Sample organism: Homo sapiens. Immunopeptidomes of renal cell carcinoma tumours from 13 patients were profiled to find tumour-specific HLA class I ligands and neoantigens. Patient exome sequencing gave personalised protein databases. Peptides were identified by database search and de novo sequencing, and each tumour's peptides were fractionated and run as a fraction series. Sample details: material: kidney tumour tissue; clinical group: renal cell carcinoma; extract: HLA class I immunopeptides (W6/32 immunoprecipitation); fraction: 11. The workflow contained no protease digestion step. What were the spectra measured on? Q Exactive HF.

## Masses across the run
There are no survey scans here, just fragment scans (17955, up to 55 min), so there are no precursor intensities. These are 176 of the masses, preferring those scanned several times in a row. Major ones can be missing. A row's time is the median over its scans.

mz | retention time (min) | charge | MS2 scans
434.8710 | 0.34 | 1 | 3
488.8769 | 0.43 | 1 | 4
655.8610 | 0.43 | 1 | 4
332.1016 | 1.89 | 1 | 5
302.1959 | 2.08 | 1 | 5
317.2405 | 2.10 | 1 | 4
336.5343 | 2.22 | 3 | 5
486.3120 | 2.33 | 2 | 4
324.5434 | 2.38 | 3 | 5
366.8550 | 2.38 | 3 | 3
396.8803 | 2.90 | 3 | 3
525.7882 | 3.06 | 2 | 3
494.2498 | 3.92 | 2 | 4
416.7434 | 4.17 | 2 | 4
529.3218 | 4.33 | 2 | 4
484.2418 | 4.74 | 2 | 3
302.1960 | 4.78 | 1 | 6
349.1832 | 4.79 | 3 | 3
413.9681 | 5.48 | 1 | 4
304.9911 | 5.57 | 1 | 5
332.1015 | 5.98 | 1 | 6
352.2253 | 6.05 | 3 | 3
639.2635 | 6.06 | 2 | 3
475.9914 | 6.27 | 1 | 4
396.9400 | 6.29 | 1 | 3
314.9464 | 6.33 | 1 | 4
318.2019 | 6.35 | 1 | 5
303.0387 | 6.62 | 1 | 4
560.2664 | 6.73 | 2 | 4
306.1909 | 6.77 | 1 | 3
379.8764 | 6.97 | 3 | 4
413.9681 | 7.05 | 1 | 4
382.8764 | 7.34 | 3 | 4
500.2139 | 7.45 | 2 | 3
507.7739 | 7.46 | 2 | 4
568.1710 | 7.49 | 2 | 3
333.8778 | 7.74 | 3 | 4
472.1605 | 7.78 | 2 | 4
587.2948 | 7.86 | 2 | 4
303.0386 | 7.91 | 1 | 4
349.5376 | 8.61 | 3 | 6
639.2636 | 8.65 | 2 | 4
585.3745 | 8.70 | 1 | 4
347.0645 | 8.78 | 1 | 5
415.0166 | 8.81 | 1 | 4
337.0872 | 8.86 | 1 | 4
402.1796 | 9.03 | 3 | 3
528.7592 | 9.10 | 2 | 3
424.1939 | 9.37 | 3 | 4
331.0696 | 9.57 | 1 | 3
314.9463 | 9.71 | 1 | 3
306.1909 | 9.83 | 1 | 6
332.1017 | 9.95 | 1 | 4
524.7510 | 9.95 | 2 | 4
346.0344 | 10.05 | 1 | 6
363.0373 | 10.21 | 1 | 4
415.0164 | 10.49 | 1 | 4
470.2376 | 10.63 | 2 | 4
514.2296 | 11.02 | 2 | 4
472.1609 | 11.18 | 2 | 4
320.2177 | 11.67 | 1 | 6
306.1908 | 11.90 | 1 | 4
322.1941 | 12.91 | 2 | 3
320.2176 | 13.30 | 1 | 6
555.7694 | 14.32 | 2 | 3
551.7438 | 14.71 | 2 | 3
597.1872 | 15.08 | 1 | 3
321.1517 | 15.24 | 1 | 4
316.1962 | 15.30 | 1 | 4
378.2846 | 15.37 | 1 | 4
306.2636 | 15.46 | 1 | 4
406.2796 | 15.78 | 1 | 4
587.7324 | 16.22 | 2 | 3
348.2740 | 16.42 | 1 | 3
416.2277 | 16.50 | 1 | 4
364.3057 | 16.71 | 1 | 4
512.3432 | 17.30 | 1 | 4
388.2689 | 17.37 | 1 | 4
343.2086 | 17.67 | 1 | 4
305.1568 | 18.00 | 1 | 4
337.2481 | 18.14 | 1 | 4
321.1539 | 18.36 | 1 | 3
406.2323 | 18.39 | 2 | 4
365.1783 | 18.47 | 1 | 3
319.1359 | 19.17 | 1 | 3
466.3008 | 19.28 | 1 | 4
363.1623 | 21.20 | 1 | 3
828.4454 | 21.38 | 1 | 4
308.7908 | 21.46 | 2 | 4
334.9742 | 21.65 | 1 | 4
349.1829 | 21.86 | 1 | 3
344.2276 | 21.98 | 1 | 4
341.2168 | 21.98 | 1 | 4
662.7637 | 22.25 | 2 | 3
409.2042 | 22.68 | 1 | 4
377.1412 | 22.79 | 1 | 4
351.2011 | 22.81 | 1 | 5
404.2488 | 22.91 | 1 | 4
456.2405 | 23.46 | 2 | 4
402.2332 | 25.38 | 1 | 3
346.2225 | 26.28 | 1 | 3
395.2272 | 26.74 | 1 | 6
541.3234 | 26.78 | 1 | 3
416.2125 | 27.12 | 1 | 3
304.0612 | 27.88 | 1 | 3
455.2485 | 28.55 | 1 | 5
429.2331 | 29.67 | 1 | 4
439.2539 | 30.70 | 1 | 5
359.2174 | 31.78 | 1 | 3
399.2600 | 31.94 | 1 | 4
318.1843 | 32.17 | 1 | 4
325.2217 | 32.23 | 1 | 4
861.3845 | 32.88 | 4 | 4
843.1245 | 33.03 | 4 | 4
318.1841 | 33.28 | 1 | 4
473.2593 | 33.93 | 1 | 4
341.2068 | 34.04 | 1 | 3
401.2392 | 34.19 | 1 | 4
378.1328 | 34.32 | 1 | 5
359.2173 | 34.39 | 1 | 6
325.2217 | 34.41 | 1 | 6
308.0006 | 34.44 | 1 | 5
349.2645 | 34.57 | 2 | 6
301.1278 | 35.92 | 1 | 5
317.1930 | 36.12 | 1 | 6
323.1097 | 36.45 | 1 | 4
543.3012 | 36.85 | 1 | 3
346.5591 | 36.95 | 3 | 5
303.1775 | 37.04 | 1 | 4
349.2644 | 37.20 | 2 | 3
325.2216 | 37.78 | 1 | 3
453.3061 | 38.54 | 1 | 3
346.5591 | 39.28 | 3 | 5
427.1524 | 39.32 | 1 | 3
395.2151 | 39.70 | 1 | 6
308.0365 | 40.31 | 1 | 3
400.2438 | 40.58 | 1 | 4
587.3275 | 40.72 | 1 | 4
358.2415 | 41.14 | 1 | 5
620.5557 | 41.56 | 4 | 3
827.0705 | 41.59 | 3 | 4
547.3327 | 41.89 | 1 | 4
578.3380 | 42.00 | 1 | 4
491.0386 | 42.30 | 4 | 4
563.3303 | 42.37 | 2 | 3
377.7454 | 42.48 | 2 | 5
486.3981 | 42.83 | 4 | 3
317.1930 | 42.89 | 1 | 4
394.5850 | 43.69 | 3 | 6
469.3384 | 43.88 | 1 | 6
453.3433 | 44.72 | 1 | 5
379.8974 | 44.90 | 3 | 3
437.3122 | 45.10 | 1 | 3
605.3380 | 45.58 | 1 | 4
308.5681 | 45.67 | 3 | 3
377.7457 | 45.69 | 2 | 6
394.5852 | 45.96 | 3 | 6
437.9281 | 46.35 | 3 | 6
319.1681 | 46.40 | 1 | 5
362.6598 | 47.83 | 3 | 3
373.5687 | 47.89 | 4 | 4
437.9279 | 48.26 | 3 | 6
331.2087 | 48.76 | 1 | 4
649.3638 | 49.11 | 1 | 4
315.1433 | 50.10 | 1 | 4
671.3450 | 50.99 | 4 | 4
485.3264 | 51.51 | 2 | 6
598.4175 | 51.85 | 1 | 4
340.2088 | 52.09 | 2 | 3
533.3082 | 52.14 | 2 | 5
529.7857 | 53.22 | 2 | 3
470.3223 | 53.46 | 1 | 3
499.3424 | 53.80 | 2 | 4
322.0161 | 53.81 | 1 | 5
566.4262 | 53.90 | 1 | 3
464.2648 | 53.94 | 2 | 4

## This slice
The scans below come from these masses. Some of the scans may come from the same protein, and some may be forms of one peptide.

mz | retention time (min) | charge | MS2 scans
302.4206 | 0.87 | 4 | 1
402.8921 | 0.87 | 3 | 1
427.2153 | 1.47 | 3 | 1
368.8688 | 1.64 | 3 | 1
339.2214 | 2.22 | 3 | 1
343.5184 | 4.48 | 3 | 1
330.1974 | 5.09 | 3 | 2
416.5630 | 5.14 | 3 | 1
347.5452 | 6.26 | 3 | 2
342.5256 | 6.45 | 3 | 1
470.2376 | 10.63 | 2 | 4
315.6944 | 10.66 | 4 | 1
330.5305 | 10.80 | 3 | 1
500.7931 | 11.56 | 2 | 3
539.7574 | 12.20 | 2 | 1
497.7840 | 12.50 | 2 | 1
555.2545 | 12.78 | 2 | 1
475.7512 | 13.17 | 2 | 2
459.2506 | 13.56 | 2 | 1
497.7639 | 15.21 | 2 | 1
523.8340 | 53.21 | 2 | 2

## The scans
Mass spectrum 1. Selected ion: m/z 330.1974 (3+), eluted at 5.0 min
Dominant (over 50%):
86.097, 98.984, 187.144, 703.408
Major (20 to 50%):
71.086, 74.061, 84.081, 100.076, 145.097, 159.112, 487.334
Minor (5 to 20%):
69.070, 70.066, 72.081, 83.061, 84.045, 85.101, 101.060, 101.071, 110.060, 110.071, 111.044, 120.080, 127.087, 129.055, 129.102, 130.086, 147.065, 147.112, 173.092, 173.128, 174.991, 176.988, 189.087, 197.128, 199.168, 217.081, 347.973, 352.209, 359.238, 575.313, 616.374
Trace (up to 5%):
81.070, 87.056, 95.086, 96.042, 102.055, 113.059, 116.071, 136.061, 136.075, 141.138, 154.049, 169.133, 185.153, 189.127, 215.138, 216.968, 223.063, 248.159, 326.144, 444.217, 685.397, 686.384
Peptide: ATLSEARLK 99%
From: C-Maf-inducing protein (CMIP, Q8IY22)
Assigned peaks:
86.097 → Imm-L/I
703.408 → y6
145.097 → a2
74.061 → y1^2
487.334 → y4
84.081 → Imm-K-NH3
616.374 → y5
129.102 → y1-H2O
173.092 → b2
352.209 → y6^2
130.086 → y1-NH3
147.112 → y1
84.045 → Imm-E-H2O
444.217 → SEAR internal
102.055 → Imm-E
686.384 → y6-NH3
685.397 → y6-H2O

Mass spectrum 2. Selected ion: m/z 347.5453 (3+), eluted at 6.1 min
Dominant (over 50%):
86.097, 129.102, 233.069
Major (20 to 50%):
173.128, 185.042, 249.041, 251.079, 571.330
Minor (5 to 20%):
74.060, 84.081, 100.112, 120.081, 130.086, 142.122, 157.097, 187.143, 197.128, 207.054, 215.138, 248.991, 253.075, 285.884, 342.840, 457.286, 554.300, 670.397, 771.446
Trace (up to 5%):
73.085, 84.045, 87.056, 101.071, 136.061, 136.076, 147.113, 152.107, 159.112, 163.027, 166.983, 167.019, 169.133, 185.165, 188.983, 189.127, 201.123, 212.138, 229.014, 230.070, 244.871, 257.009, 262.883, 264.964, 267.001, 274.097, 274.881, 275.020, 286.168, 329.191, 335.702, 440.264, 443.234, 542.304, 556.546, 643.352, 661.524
Peptide: GVLTVNGPRK 99%
From: Alpha-crystallin B chain (CRYAB, P02511)
Assigned peaks:
129.102 → a2
86.097 → Imm-L/I
571.330 → y5
173.128 → TV-CO internal
84.081 → Imm-K-NH3
457.286 → y4
670.397 → y6
157.097 → b2
187.143 → LT-CO internal
215.138 → LT internal
771.446 → y7
74.060 → y1^2
197.128 → LT-H2O internal
554.300 → y5-NH3
130.086 → y1-NH3
201.123 → TV internal
147.113 → y1
335.702 → y6^2
440.264 → y4-NH3
286.168 → y5^2
87.056 → Imm-N

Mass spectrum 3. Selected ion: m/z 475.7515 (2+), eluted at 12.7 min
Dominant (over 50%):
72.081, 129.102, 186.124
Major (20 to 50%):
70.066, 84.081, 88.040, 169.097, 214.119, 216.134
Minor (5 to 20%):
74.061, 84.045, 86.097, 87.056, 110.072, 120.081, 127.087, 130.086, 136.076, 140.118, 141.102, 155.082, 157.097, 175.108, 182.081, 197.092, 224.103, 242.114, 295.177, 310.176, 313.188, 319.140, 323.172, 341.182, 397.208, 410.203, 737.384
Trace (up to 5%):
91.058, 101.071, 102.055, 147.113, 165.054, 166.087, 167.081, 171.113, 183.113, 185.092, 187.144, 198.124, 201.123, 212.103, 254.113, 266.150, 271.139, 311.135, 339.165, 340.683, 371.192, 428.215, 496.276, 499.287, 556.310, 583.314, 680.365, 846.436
Peptide: NVGPSVSKY 99%
From: Fibronectin (FN1, P02751)
Assigned peaks:
186.124 → a2
72.081 → Imm-V
129.102 → VG-CO internal
214.119 → b2
84.081 → Imm-K-NH3
70.066 → Imm-P
216.134 → SK internal
127.087 → GP-CO internal
397.208 → y3
737.384 → y7
136.076 → Imm-Y
310.176 → y2
242.114 → GPS internal
197.092 → b2-NH3
182.081 → y1
224.103 → GPS-H2O internal
87.056 → a1
155.082 → GP internal
157.097 → VG internal
341.182 → VGPS internal
185.092 → PS internal
680.365 → y6
198.124 → SK-H2O internal
167.081 → PS-H2O internal
583.314 → y5
496.276 → y4
340.683 → y6^2
271.139 → b3
254.113 → b3-NH3
371.192 → PSVS internal
499.287 → PSVSK internal

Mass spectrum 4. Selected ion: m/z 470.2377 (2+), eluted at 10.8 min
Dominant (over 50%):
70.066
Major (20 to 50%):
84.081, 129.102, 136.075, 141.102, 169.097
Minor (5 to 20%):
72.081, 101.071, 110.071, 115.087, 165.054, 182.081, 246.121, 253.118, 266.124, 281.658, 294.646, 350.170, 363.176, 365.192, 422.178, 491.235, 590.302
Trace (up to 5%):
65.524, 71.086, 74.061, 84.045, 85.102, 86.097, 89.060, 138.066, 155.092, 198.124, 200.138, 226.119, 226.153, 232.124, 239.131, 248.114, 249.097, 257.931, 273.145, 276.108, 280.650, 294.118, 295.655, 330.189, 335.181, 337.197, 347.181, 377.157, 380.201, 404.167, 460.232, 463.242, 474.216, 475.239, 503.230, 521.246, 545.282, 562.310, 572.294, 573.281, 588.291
Peptide: PQHQVPAY 99%
From: Transcription factor JunD (JUND, P17535)
Assigned peaks:
70.066 → Imm-P
169.097 → PA internal
141.102 → PA-CO internal
136.075 → Imm-Y
182.081 → y1
491.235 → b4
110.071 → Imm-H
72.081 → Imm-V
350.170 → y3
590.302 → b5
266.124 → QH internal
363.176 → b3
101.071 → Imm-Q
246.121 → b4^2
253.118 → y2
365.192 → HQV internal
295.655 → b5^2
226.119 → b2
562.310 → a5
84.045 → Imm-Q-NH3
573.281 → b5-NH3
198.124 → a2
463.242 → a4
572.294 → b5-H2O
335.181 → a3

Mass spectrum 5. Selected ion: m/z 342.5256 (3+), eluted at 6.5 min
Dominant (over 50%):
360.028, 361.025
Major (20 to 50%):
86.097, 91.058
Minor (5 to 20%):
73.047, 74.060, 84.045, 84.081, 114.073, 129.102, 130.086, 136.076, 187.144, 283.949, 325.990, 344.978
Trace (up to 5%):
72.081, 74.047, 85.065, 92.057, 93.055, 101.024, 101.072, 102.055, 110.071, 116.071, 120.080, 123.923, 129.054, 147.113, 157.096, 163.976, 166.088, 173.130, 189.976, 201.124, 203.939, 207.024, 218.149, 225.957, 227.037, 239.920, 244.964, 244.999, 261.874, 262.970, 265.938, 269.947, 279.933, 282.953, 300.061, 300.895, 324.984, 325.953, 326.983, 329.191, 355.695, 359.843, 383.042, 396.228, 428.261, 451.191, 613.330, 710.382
Peptide: TTLPESHLK 85%
From: Pyrin and HIN domain-containing protein 1 (PYHIN1, Q6K0P9)
Assigned peaks:
86.097 → Imm-L/I
74.060 → y1^2
129.102 → y1-H2O
84.081 → Imm-K-NH3
130.086 → y1-NH3
84.045 → Imm-E-H2O
110.071 → Imm-H
147.113 → y1
102.055 → Imm-E
710.382 → y6
613.330 → y5
355.695 → y6^2

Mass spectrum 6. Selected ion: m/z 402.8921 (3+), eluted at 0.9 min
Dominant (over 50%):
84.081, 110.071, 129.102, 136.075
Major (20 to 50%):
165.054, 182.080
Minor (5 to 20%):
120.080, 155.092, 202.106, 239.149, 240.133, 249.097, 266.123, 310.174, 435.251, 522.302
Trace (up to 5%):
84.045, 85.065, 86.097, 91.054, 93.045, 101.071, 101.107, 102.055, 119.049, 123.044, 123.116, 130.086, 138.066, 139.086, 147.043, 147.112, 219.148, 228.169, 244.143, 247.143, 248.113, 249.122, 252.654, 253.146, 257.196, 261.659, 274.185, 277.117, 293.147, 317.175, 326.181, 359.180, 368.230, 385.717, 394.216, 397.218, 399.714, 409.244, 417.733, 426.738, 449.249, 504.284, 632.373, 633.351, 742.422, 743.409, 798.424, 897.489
Peptide: HQKKEFVKY 99%
From: Programmed cell death protein 10 (PDCD10, Q9BUL8)
Assigned peaks:
110.071 → Imm-H
136.075 → Imm-Y
84.081 → Imm-K-NH3
182.080 → y1
266.123 → b2
120.080 → Imm-F
310.174 → y2
249.097 → b2-NH3
261.659 → b4^2
228.169 → VK internal
449.249 → b7^2
399.714 → b6^2
219.148 → FV-CO internal
277.117 → EF internal
84.045 → Imm-E-H2O
317.175 → b5-H2O^2
249.122 → EF-CO internal
248.113 → b2-H2O
293.147 → y2-NH3
326.181 → b5^2
101.107 → Imm-K
798.424 → b6
394.216 → b3
257.196 → KK internal
252.654 → b4-H2O^2
102.055 → Imm-E
897.489 → b7
397.218 → precursor-NH3^3
247.143 → FV internal
101.071 → Imm-Q
253.146 → b4-NH3^2
409.244 → y3

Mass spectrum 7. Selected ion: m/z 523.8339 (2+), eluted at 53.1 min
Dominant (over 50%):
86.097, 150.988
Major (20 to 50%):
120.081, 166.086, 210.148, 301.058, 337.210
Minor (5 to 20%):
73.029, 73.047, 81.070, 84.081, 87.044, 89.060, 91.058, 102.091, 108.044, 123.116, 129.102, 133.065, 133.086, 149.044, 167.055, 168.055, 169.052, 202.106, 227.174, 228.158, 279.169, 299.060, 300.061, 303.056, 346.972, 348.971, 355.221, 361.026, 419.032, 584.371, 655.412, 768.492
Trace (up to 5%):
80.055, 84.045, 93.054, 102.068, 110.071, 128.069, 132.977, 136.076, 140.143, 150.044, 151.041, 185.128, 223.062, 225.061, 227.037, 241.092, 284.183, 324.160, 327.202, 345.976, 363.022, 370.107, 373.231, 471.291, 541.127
Peptide: KTVAALALLF 80%
From: Structural maintenance of chromosomes protein 1A (SMC1A, Q14683), if the peptide is right
Assigned peaks:
86.097 → Imm-L/I
120.081 → Imm-F
166.086 → y1
84.081 → Imm-K-NH3
655.412 → b7
584.371 → b6
279.169 → y2
768.492 → b8
471.291 → b5
327.202 → AALA internal

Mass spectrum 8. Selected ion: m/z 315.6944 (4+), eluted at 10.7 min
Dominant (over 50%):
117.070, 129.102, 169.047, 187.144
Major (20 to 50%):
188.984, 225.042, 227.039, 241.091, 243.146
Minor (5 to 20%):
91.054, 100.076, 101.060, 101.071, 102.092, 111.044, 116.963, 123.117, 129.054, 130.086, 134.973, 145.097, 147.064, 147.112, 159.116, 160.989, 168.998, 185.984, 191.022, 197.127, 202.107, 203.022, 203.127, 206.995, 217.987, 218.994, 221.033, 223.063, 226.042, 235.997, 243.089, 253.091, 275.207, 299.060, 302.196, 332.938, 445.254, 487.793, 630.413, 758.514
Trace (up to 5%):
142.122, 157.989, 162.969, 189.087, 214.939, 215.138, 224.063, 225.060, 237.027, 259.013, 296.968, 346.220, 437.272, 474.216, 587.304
Peptide: ATITDKELLKK 90%
From: Ankyrin repeat and KH domain-containing protein 1 (ANKHD1, Q8IWZ3)
Assigned peaks:
129.102 → y1-H2O
147.112 → y1
130.086 → y1-NH3
487.793 → y8^2
275.207 → y2
145.097 → a2
630.413 → y5
758.514 → y6
437.272 → y7^2

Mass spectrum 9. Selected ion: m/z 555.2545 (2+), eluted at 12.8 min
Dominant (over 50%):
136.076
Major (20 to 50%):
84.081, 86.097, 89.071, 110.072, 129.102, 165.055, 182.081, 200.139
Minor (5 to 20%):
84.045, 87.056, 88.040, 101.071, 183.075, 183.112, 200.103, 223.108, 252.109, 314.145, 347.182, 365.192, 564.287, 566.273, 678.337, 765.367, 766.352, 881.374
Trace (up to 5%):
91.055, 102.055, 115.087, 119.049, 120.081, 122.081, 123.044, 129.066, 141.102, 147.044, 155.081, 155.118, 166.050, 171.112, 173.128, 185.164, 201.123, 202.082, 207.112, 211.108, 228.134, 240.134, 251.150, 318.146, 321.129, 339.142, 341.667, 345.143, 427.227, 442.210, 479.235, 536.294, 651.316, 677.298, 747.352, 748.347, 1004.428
Peptide: AQNLHNSYY 99%
From: Cyclin-G2 (CCNG2, Q16589)
Assigned peaks:
136.076 → Imm-Y
182.081 → y1
86.097 → Imm-L/I
110.072 → Imm-H
200.139 → NL-CO internal
200.103 → b2
183.075 → b2-NH3
252.109 → HN internal
84.045 → Imm-Q-NH3
365.192 → NLH internal
87.056 → Imm-N
765.367 → b7
101.071 → Imm-Q
678.337 → b6
314.145 → b3
564.287 → b5
339.142 → HNS internal
479.235 → NLHN internal
228.134 → NL internal
251.150 → LH internal
321.129 → HNS-H2O internal
748.347 → b7-NH3
536.294 → a5
345.143 → y2
202.082 → NS internal
427.227 → b4
747.352 → b7-H2O

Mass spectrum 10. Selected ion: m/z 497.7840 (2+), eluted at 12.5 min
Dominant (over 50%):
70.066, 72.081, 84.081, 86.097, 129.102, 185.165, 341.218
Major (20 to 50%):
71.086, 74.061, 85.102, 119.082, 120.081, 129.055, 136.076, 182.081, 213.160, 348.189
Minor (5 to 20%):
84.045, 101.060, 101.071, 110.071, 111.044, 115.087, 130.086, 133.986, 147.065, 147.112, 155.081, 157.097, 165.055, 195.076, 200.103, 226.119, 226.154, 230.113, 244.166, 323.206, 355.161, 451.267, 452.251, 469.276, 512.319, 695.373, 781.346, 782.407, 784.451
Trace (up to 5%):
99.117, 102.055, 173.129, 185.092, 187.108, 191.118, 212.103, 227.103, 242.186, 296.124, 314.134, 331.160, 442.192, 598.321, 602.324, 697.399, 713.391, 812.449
Peptide: LVSPEQPPK 99%
From: Band 4.1-like protein 2 (EPB41L2, O43491)
Assigned peaks:
86.097 → Imm-L/I
72.081 → Imm-V
185.165 → a2
341.218 → y3
129.102 → y1-H2O
70.066 → Imm-P
84.081 → Imm-K-NH3
213.160 → b2
348.189 → y6^2
782.407 → y7
84.045 → Imm-E-H2O
695.373 → y6
244.166 → y2
452.251 → y4-NH3
101.071 → Imm-Q
157.097 → SP-CO internal
226.154 → y2-H2O
147.112 → y1
323.206 → y3-H2O
469.276 → y4
355.161 → PEQ internal
451.267 → y4-H2O
130.086 → y1-NH3
226.119 → QP internal
187.108 → VS internal
442.192 → SPEQ internal
185.092 → SP internal
598.321 → y5
102.055 → Imm-E
314.134 → SPE internal
296.124 → SPE-H2O internal
227.103 → PE internal

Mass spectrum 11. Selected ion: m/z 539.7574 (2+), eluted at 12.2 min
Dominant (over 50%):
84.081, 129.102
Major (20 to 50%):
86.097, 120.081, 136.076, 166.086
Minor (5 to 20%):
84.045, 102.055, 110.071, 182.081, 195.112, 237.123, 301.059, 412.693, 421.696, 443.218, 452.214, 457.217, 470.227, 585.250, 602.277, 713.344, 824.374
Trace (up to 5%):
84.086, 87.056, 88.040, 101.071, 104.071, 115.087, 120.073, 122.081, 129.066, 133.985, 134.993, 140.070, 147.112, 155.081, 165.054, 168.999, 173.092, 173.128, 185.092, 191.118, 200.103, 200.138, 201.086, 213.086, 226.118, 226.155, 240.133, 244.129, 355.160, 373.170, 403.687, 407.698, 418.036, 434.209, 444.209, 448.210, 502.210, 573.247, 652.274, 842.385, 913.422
Peptide: (pyro)-QTKEDKEAF 99%
From: Inositol 1,4,5-trisphosphate-gated calcium channel ITPR2 (ITPR2, Q14571)
Assigned peaks:
84.081 → Imm-K-NH3
166.086 → y1
120.081 → Imm-F
84.045 → a1
102.055 → Imm-E
412.693 → b7-H2O^2
237.123 → y2
585.250 → b5
421.696 → b7^2
470.227 → b4
457.217 → b8^2
824.374 → b7-H2O
452.214 → b4-H2O
713.344 → b6
88.040 → Imm-D
185.092 → a2
373.170 → KED internal
101.071 → Imm-Q
213.086 → b2
448.210 → b8-H2O^2
444.209 → DKEA internal
842.385 → b7
355.160 → KED-H2O internal
502.210 → EDKE internal
913.422 → b8

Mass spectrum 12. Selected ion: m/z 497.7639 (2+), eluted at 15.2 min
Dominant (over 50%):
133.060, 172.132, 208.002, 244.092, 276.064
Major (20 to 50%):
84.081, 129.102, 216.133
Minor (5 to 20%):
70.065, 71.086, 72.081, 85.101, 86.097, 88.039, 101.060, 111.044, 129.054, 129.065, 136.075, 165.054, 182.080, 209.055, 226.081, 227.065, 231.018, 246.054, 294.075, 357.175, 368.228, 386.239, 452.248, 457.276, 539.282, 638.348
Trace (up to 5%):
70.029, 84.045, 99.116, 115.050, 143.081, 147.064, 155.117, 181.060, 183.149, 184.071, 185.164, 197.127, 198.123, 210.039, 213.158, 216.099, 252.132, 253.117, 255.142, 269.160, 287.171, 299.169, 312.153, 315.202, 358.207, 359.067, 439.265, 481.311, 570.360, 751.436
Peptide: DQIVSKAAY 99%
From: Ubiquitin carboxyl-terminal hydrolase 15 (USP15, Q9Y4E8)
Assigned peaks:
244.092 → b2
84.081 → Imm-K-NH3
88.039 → a1
86.097 → Imm-L/I
227.065 → b2-NH3
182.080 → y1
136.075 → Imm-Y
539.282 → y5
386.239 → VSKA internal
72.081 → Imm-V
226.081 → b2-H2O
357.175 → b3
638.348 → y6
452.248 → y4
216.099 → a2
84.045 → Imm-Q-NH3
287.171 → SKA internal
269.160 → SKA-H2O internal
358.207 → SKAA internal
315.202 → VSK internal
253.117 → y2
751.436 → y7

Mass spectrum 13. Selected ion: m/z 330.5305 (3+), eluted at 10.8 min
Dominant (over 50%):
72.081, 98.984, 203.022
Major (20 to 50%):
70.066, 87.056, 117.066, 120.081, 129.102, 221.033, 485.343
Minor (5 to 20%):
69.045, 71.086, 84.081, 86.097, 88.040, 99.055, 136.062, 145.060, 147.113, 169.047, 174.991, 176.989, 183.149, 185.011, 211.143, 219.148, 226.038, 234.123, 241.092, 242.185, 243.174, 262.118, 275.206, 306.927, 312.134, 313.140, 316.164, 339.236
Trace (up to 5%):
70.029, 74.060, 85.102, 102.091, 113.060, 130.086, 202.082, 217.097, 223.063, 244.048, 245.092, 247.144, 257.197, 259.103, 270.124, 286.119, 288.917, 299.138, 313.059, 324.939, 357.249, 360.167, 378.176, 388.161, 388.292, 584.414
Peptide: GSNFVPLKK 99%
From: Transmembrane protein 144 (TMEM144, Q7Z5S9)
Assigned peaks:
72.081 → Imm-V
129.102 → y1-H2O
485.343 → y4
120.081 → Imm-F
70.066 → Imm-P
87.056 → Imm-N
117.066 → a2
84.081 → Imm-K-NH3
275.206 → y2
145.060 → b2
243.174 → y4^2
147.113 → y1
86.097 → Imm-L/I
241.092 → b3-H2O
339.236 → PLK internal
259.103 → b3
130.086 → y1-NH3
388.292 → y3
584.414 → y5
257.197 → y2-H2O
388.161 → b4-H2O
74.060 → y1^2

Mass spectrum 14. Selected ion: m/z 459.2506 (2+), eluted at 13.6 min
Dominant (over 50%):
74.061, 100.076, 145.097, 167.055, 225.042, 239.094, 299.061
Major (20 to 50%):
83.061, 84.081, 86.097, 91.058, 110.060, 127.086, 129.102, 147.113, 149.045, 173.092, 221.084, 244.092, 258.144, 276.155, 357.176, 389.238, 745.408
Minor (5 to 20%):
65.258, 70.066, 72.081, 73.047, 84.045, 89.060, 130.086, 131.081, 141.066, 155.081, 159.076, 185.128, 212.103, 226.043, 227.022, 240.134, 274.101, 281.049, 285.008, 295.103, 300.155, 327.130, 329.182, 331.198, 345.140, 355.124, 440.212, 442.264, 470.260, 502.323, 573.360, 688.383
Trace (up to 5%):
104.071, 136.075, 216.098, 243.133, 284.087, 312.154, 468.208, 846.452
Peptide: ATGDALLEK 99%
From: Galectin-3-binding protein (LGALS3BP, Q08380)
Assigned peaks:
145.097 → a2
74.061 → Imm-T
86.097 → Imm-L/I
173.092 → b2
129.102 → y1-H2O
745.408 → y7
389.238 → y3
147.113 → y1
244.092 → GDA internal
84.081 → Imm-K-NH3
276.155 → y2
357.176 → GDAL internal
258.144 → y2-H2O
573.360 → y5
155.081 → b2-H2O
130.086 → y1-NH3
688.383 → y6
84.045 → Imm-E-H2O
502.323 → y4
300.155 → DAL internal
274.101 → TGD internal
327.130 → b4-H2O
345.140 → b4
212.103 → b3-H2O
846.452 → y8

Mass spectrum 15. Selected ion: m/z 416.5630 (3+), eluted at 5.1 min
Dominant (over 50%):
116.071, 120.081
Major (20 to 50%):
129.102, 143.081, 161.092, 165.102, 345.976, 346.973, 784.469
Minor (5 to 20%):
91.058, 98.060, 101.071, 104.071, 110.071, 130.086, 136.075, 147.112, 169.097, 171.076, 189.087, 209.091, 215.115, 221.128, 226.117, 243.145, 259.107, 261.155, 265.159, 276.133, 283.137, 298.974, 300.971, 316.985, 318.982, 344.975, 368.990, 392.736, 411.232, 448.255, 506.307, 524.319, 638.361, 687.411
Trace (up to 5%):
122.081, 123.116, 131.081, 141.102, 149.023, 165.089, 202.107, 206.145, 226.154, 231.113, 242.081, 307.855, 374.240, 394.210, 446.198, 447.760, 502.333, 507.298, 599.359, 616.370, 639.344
Peptide: STFQPANKLNK 99%
From: Ankyrin repeat and KH domain-containing protein 1 (ANKHD1, Q8IWZ3)
Assigned peaks:
120.081 → Imm-F
129.102 → y1-H2O
161.092 → a2
784.469 → y7
189.087 → b2
101.071 → Imm-Q
392.736 → y7^2
411.232 → PANK internal
448.255 → y8-NH3^2
261.155 → y2
147.112 → y1
524.319 → PANKL internal
130.086 → y1-NH3
243.145 → y2-H2O
171.076 → b2-H2O
283.137 → PAN internal
687.411 → y6
638.361 → PANKLN internal
616.370 → y5
502.333 → y4
131.081 → y2^2
446.198 → b4-H2O
374.240 → y3

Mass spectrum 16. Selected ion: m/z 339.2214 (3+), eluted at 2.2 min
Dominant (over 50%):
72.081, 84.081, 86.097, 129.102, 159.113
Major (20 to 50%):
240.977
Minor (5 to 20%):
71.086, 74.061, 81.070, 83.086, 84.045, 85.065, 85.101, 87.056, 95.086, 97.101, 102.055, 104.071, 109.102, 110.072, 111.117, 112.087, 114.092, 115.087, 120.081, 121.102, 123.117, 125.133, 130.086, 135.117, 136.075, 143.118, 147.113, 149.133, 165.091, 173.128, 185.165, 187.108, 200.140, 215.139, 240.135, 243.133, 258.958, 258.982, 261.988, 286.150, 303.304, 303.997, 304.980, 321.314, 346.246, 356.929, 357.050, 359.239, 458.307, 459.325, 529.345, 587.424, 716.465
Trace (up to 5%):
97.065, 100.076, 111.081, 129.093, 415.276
Peptide: SVIEKLAKK 99%
From: TPR and ankyrin repeat-containing protein 1 (TRANK1, O15050)
Assigned peaks:
86.097 → Imm-L/I
129.102 → y1-H2O
159.113 → a2
84.081 → Imm-K-NH3
72.081 → Imm-V
147.113 → y1
716.465 → y6
74.061 → y1^2
459.325 → y4
84.045 → Imm-E-H2O
187.108 → b2
587.424 → y5
130.086 → y1-NH3
346.246 → y3
102.055 → Imm-E
415.276 → y7^2

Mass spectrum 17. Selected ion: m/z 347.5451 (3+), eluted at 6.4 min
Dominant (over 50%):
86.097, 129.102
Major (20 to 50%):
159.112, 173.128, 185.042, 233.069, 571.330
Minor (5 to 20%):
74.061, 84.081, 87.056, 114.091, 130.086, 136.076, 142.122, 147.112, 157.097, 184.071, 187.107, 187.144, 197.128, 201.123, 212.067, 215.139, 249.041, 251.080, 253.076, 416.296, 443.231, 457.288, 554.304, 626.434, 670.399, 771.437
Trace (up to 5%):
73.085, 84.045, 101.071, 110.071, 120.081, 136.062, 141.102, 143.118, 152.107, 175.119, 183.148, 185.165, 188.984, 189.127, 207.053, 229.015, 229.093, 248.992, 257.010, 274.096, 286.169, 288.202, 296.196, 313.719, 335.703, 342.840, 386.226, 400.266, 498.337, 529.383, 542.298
The same precursor as scan 2 and at about the same time. Shared peaks include scan 2's b2, y1, y1^2, y4, y5, y5^2, y6 and y6^2.
Peptide: GVLTVNGPRK 99%
From: Alpha-crystallin B chain (CRYAB, P02511)
Assigned peaks:
129.102 → a2
86.097 → Imm-L/I
571.330 → y5
173.128 → TV-CO internal
187.144 → LT-CO internal
84.081 → Imm-K-NH3
670.399 → y6
87.056 → Imm-N
157.097 → b2
215.139 → LT internal
457.288 → y4
201.123 → TV internal
130.086 → y1-NH3
147.112 → y1
197.128 → LT-H2O internal
554.304 → y5-NH3
74.061 → y1^2
286.169 → y5^2
386.226 → y7^2
335.703 → y6^2
400.266 → y3

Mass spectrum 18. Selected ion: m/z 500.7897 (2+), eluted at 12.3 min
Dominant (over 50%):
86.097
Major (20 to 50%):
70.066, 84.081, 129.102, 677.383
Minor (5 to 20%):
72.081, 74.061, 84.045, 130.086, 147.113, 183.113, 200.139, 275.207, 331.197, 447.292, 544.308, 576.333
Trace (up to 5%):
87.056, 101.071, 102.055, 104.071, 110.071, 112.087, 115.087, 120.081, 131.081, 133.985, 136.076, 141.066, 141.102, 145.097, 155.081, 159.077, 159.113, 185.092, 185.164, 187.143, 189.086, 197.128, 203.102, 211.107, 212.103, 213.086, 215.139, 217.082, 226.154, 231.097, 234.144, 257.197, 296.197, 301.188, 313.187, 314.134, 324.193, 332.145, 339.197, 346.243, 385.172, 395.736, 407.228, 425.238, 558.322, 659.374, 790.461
Peptide: (pyro)-QVITETAKK 99%
From: DnaJ homolog subfamily C member 15 (DNAJC15, Q9Y5T4)
Assigned peaks:
86.097 → Imm-L/I
129.102 → y1-H2O
84.081 → Imm-K-NH3
677.383 → y6
183.113 → a2
147.113 → y1
72.081 → Imm-V
576.333 → y5
447.292 → y4
200.139 → AK internal
275.207 → y2
74.061 → Imm-T
130.086 → y1-NH3
84.045 → a1
187.143 → IT-CO internal
215.139 → IT internal
231.097 → TE internal
346.243 → y3
339.197 → y6^2
102.055 → Imm-E
659.374 → y6-H2O
324.193 → b3
790.461 → y7
558.322 → y5-H2O
257.197 → y2-H2O
395.736 → y7^2
211.107 → b2
101.071 → Imm-Q
425.238 → b4
314.134 → TET-H2O internal
203.102 → TE-CO internal
407.228 → b4-H2O
332.145 → TET internal
296.197 → a3
301.188 → TAK internal
213.086 → TE-H2O internal
197.128 → IT-H2O internal

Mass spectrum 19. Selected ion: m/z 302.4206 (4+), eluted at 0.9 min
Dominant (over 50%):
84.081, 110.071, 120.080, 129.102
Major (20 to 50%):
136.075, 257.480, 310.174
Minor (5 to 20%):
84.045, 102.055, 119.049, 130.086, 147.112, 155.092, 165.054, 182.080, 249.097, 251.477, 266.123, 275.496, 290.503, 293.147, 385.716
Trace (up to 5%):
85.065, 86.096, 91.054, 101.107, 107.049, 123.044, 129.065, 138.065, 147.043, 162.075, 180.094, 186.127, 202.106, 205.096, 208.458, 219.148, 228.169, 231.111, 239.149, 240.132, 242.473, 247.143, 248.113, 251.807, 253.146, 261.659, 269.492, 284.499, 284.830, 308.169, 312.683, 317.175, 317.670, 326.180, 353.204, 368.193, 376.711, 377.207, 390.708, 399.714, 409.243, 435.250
The same neutral mass as scan 6, at another charge and at about the same time. The peaks in common include scan 6's b2, b4^2, b5^2, b6^2, y1, y2 and y3.
Peptide: HQKKEFVKY 99%
From: Programmed cell death protein 10 (PDCD10, Q9BUL8)
Assigned peaks:
84.081 → Imm-K-NH3
110.071 → Imm-H
120.080 → Imm-F
136.075 → Imm-Y
310.174 → y2
266.123 → b2
84.045 → Imm-E-H2O
293.147 → y2-NH3
182.080 → y1
102.055 → Imm-E
249.097 → b2-NH3
317.175 → b5-H2O^2
399.714 → b6^2
261.659 → b4^2
101.107 → Imm-K
326.180 → b5^2
248.113 → b2-H2O
390.708 → b6-H2O^2
317.670 → b5-NH3^2
409.243 → y3
253.146 → b4-NH3^2

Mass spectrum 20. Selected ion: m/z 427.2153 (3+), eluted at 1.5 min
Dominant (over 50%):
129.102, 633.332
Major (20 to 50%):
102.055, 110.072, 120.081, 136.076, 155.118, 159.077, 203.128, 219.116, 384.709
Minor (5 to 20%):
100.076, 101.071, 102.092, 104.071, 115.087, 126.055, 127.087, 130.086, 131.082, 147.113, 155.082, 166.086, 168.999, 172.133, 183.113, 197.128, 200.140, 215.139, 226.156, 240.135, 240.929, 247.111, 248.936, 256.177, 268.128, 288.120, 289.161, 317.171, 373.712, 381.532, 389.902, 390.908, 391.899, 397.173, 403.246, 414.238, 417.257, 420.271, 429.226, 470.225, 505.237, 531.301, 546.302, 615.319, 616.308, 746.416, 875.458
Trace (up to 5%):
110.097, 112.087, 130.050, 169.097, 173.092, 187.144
Peptide: M(ox)VSAEISENRK 99%
From: Splicing regulator SDE2 (SDE2, Q6IQ49)
Assigned peaks:
129.102 → y1-H2O
633.332 → y5
219.116 → a2
102.055 → Imm-E
470.225 → b5-CH4SO
417.257 → y3
746.416 → y6
546.302 → y4
288.120 → SAE internal
130.086 → y1-NH3
317.171 → y5^2
147.113 → y1
875.458 → y7
373.712 → y6^2
247.111 → b2
429.226 → y7-H2O^2
615.319 → y5-H2O
616.308 → y5-NH3
183.113 → b2-CH4SO
112.087 → Imm-R-NH3

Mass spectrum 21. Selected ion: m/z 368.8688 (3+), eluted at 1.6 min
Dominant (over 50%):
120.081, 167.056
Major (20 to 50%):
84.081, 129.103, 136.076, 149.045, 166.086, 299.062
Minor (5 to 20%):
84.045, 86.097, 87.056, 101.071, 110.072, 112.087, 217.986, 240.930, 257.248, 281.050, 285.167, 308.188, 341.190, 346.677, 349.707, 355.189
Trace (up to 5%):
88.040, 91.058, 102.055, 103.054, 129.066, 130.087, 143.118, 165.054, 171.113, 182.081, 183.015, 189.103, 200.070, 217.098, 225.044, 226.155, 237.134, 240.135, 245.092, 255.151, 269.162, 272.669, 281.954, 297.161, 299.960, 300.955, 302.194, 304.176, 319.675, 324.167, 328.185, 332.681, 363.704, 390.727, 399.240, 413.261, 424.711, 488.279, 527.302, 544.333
Peptide: RQKNQAVNF 98%
From: Charged multivesicular body protein 1b (CHMP1B, Q7LBR1)
Assigned peaks:
120.081 → Imm-F
84.081 → Imm-K-NH3
166.086 → y1
84.045 → Imm-Q-NH3
87.056 → Imm-N
285.167 → b2
355.189 → b6-NH3^2
112.087 → Imm-R-NH3
101.071 → Imm-Q
319.675 → b5-NH3^2
363.704 → b6^2
413.261 → b3
328.185 → b5^2
527.302 → b4
255.151 → b4-H2O^2

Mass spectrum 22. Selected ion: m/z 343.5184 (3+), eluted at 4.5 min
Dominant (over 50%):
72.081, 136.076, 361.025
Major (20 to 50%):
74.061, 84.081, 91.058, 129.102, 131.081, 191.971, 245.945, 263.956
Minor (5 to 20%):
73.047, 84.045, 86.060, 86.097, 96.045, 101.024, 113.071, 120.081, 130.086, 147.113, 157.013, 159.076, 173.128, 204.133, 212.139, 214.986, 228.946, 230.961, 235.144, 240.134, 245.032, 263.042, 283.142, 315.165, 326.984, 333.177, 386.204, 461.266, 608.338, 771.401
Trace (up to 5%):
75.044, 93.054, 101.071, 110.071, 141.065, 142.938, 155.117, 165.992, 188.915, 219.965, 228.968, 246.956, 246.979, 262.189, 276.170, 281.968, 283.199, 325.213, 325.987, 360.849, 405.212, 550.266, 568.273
Peptide: GTVYFKEGK 99%
From: Peptidyl-prolyl cis-trans isomerase FKBP4 (FKBP4, Q02790)
Assigned peaks:
136.076 → Imm-Y
72.081 → Imm-V
129.102 → y1-H2O
84.081 → Imm-K-NH3
74.061 → y1^2
131.081 → a2
120.081 → Imm-F
608.338 → y5
315.165 → y3-H2O
333.177 → y3
461.266 → y4
204.133 → y2
159.076 → b2
240.134 → b3-H2O
84.045 → Imm-E-H2O
771.401 → y6
130.086 → y1-NH3
147.113 → y1
386.204 → y6^2
141.065 → b2-H2O
405.212 → FKE internal
550.266 → b5-H2O
568.273 → b5

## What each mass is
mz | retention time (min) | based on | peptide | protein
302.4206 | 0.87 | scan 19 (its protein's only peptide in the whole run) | HQKKEFVKY | PDCD10 (rests on one peptide)
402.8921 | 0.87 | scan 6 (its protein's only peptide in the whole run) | HQKKEFVKY | PDCD10 (rests on one peptide)
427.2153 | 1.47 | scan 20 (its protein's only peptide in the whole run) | M(ox)VSAEISENRK | SDE2 (rests on one peptide)
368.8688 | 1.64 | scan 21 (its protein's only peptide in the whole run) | RQKNQAVNF | CHMP1B (rests on one peptide)
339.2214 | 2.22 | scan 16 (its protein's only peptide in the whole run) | SVIEKLAKK | TRANK1 (rests on one peptide)
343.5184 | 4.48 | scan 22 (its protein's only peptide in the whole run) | GTVYFKEGK | FKBP4 (rests on one peptide)
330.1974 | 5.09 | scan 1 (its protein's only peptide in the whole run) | ATLSEARLK | CMIP (rests on one peptide)
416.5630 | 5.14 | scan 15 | STFQPANKLNK | ANKHD1
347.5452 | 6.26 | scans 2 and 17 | GVLTVNGPRK | CRYAB
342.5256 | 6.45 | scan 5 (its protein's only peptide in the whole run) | TTLPESHLK | PYHIN1 (rests on one peptide)
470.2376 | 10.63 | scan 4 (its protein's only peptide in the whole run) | PQHQVPAY | JUND (rests on one peptide)
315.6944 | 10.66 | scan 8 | ATITDKELLKK | ANKHD1
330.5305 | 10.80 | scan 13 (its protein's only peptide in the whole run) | GSNFVPLKK | TMEM144 (rests on one peptide)
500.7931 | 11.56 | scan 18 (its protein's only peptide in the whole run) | (pyro)-QVITETAKK | DNAJC15 (rests on one peptide)
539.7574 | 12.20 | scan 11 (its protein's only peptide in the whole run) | (pyro)-QTKEDKEAF | ITPR2 (rests on one peptide)
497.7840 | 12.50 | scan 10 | LVSPEQPPK | EPB41L2
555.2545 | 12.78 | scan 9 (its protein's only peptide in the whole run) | AQNLHNSYY | CCNG2 (rests on one peptide)
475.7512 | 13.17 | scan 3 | NVGPSVSKY | FN1
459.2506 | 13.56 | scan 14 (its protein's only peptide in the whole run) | ATGDALLEK | LGALS3BP (rests on one peptide)
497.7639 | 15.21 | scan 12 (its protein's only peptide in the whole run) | DQIVSKAAY | USP15 (rests on one peptide)
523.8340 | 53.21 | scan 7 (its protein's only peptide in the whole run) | KTVAALALLF (uncertain) | SMC1A, if the peptide is right (rests on one peptide)

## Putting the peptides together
- Scans 8 and 15: 2 peptides of Ankyrin repeat and KH domain-containing protein 1 (ANKHD1, Q8IWZ3). These scans cover residues 1395-1405 and 1823-1833 of its 2542 residues.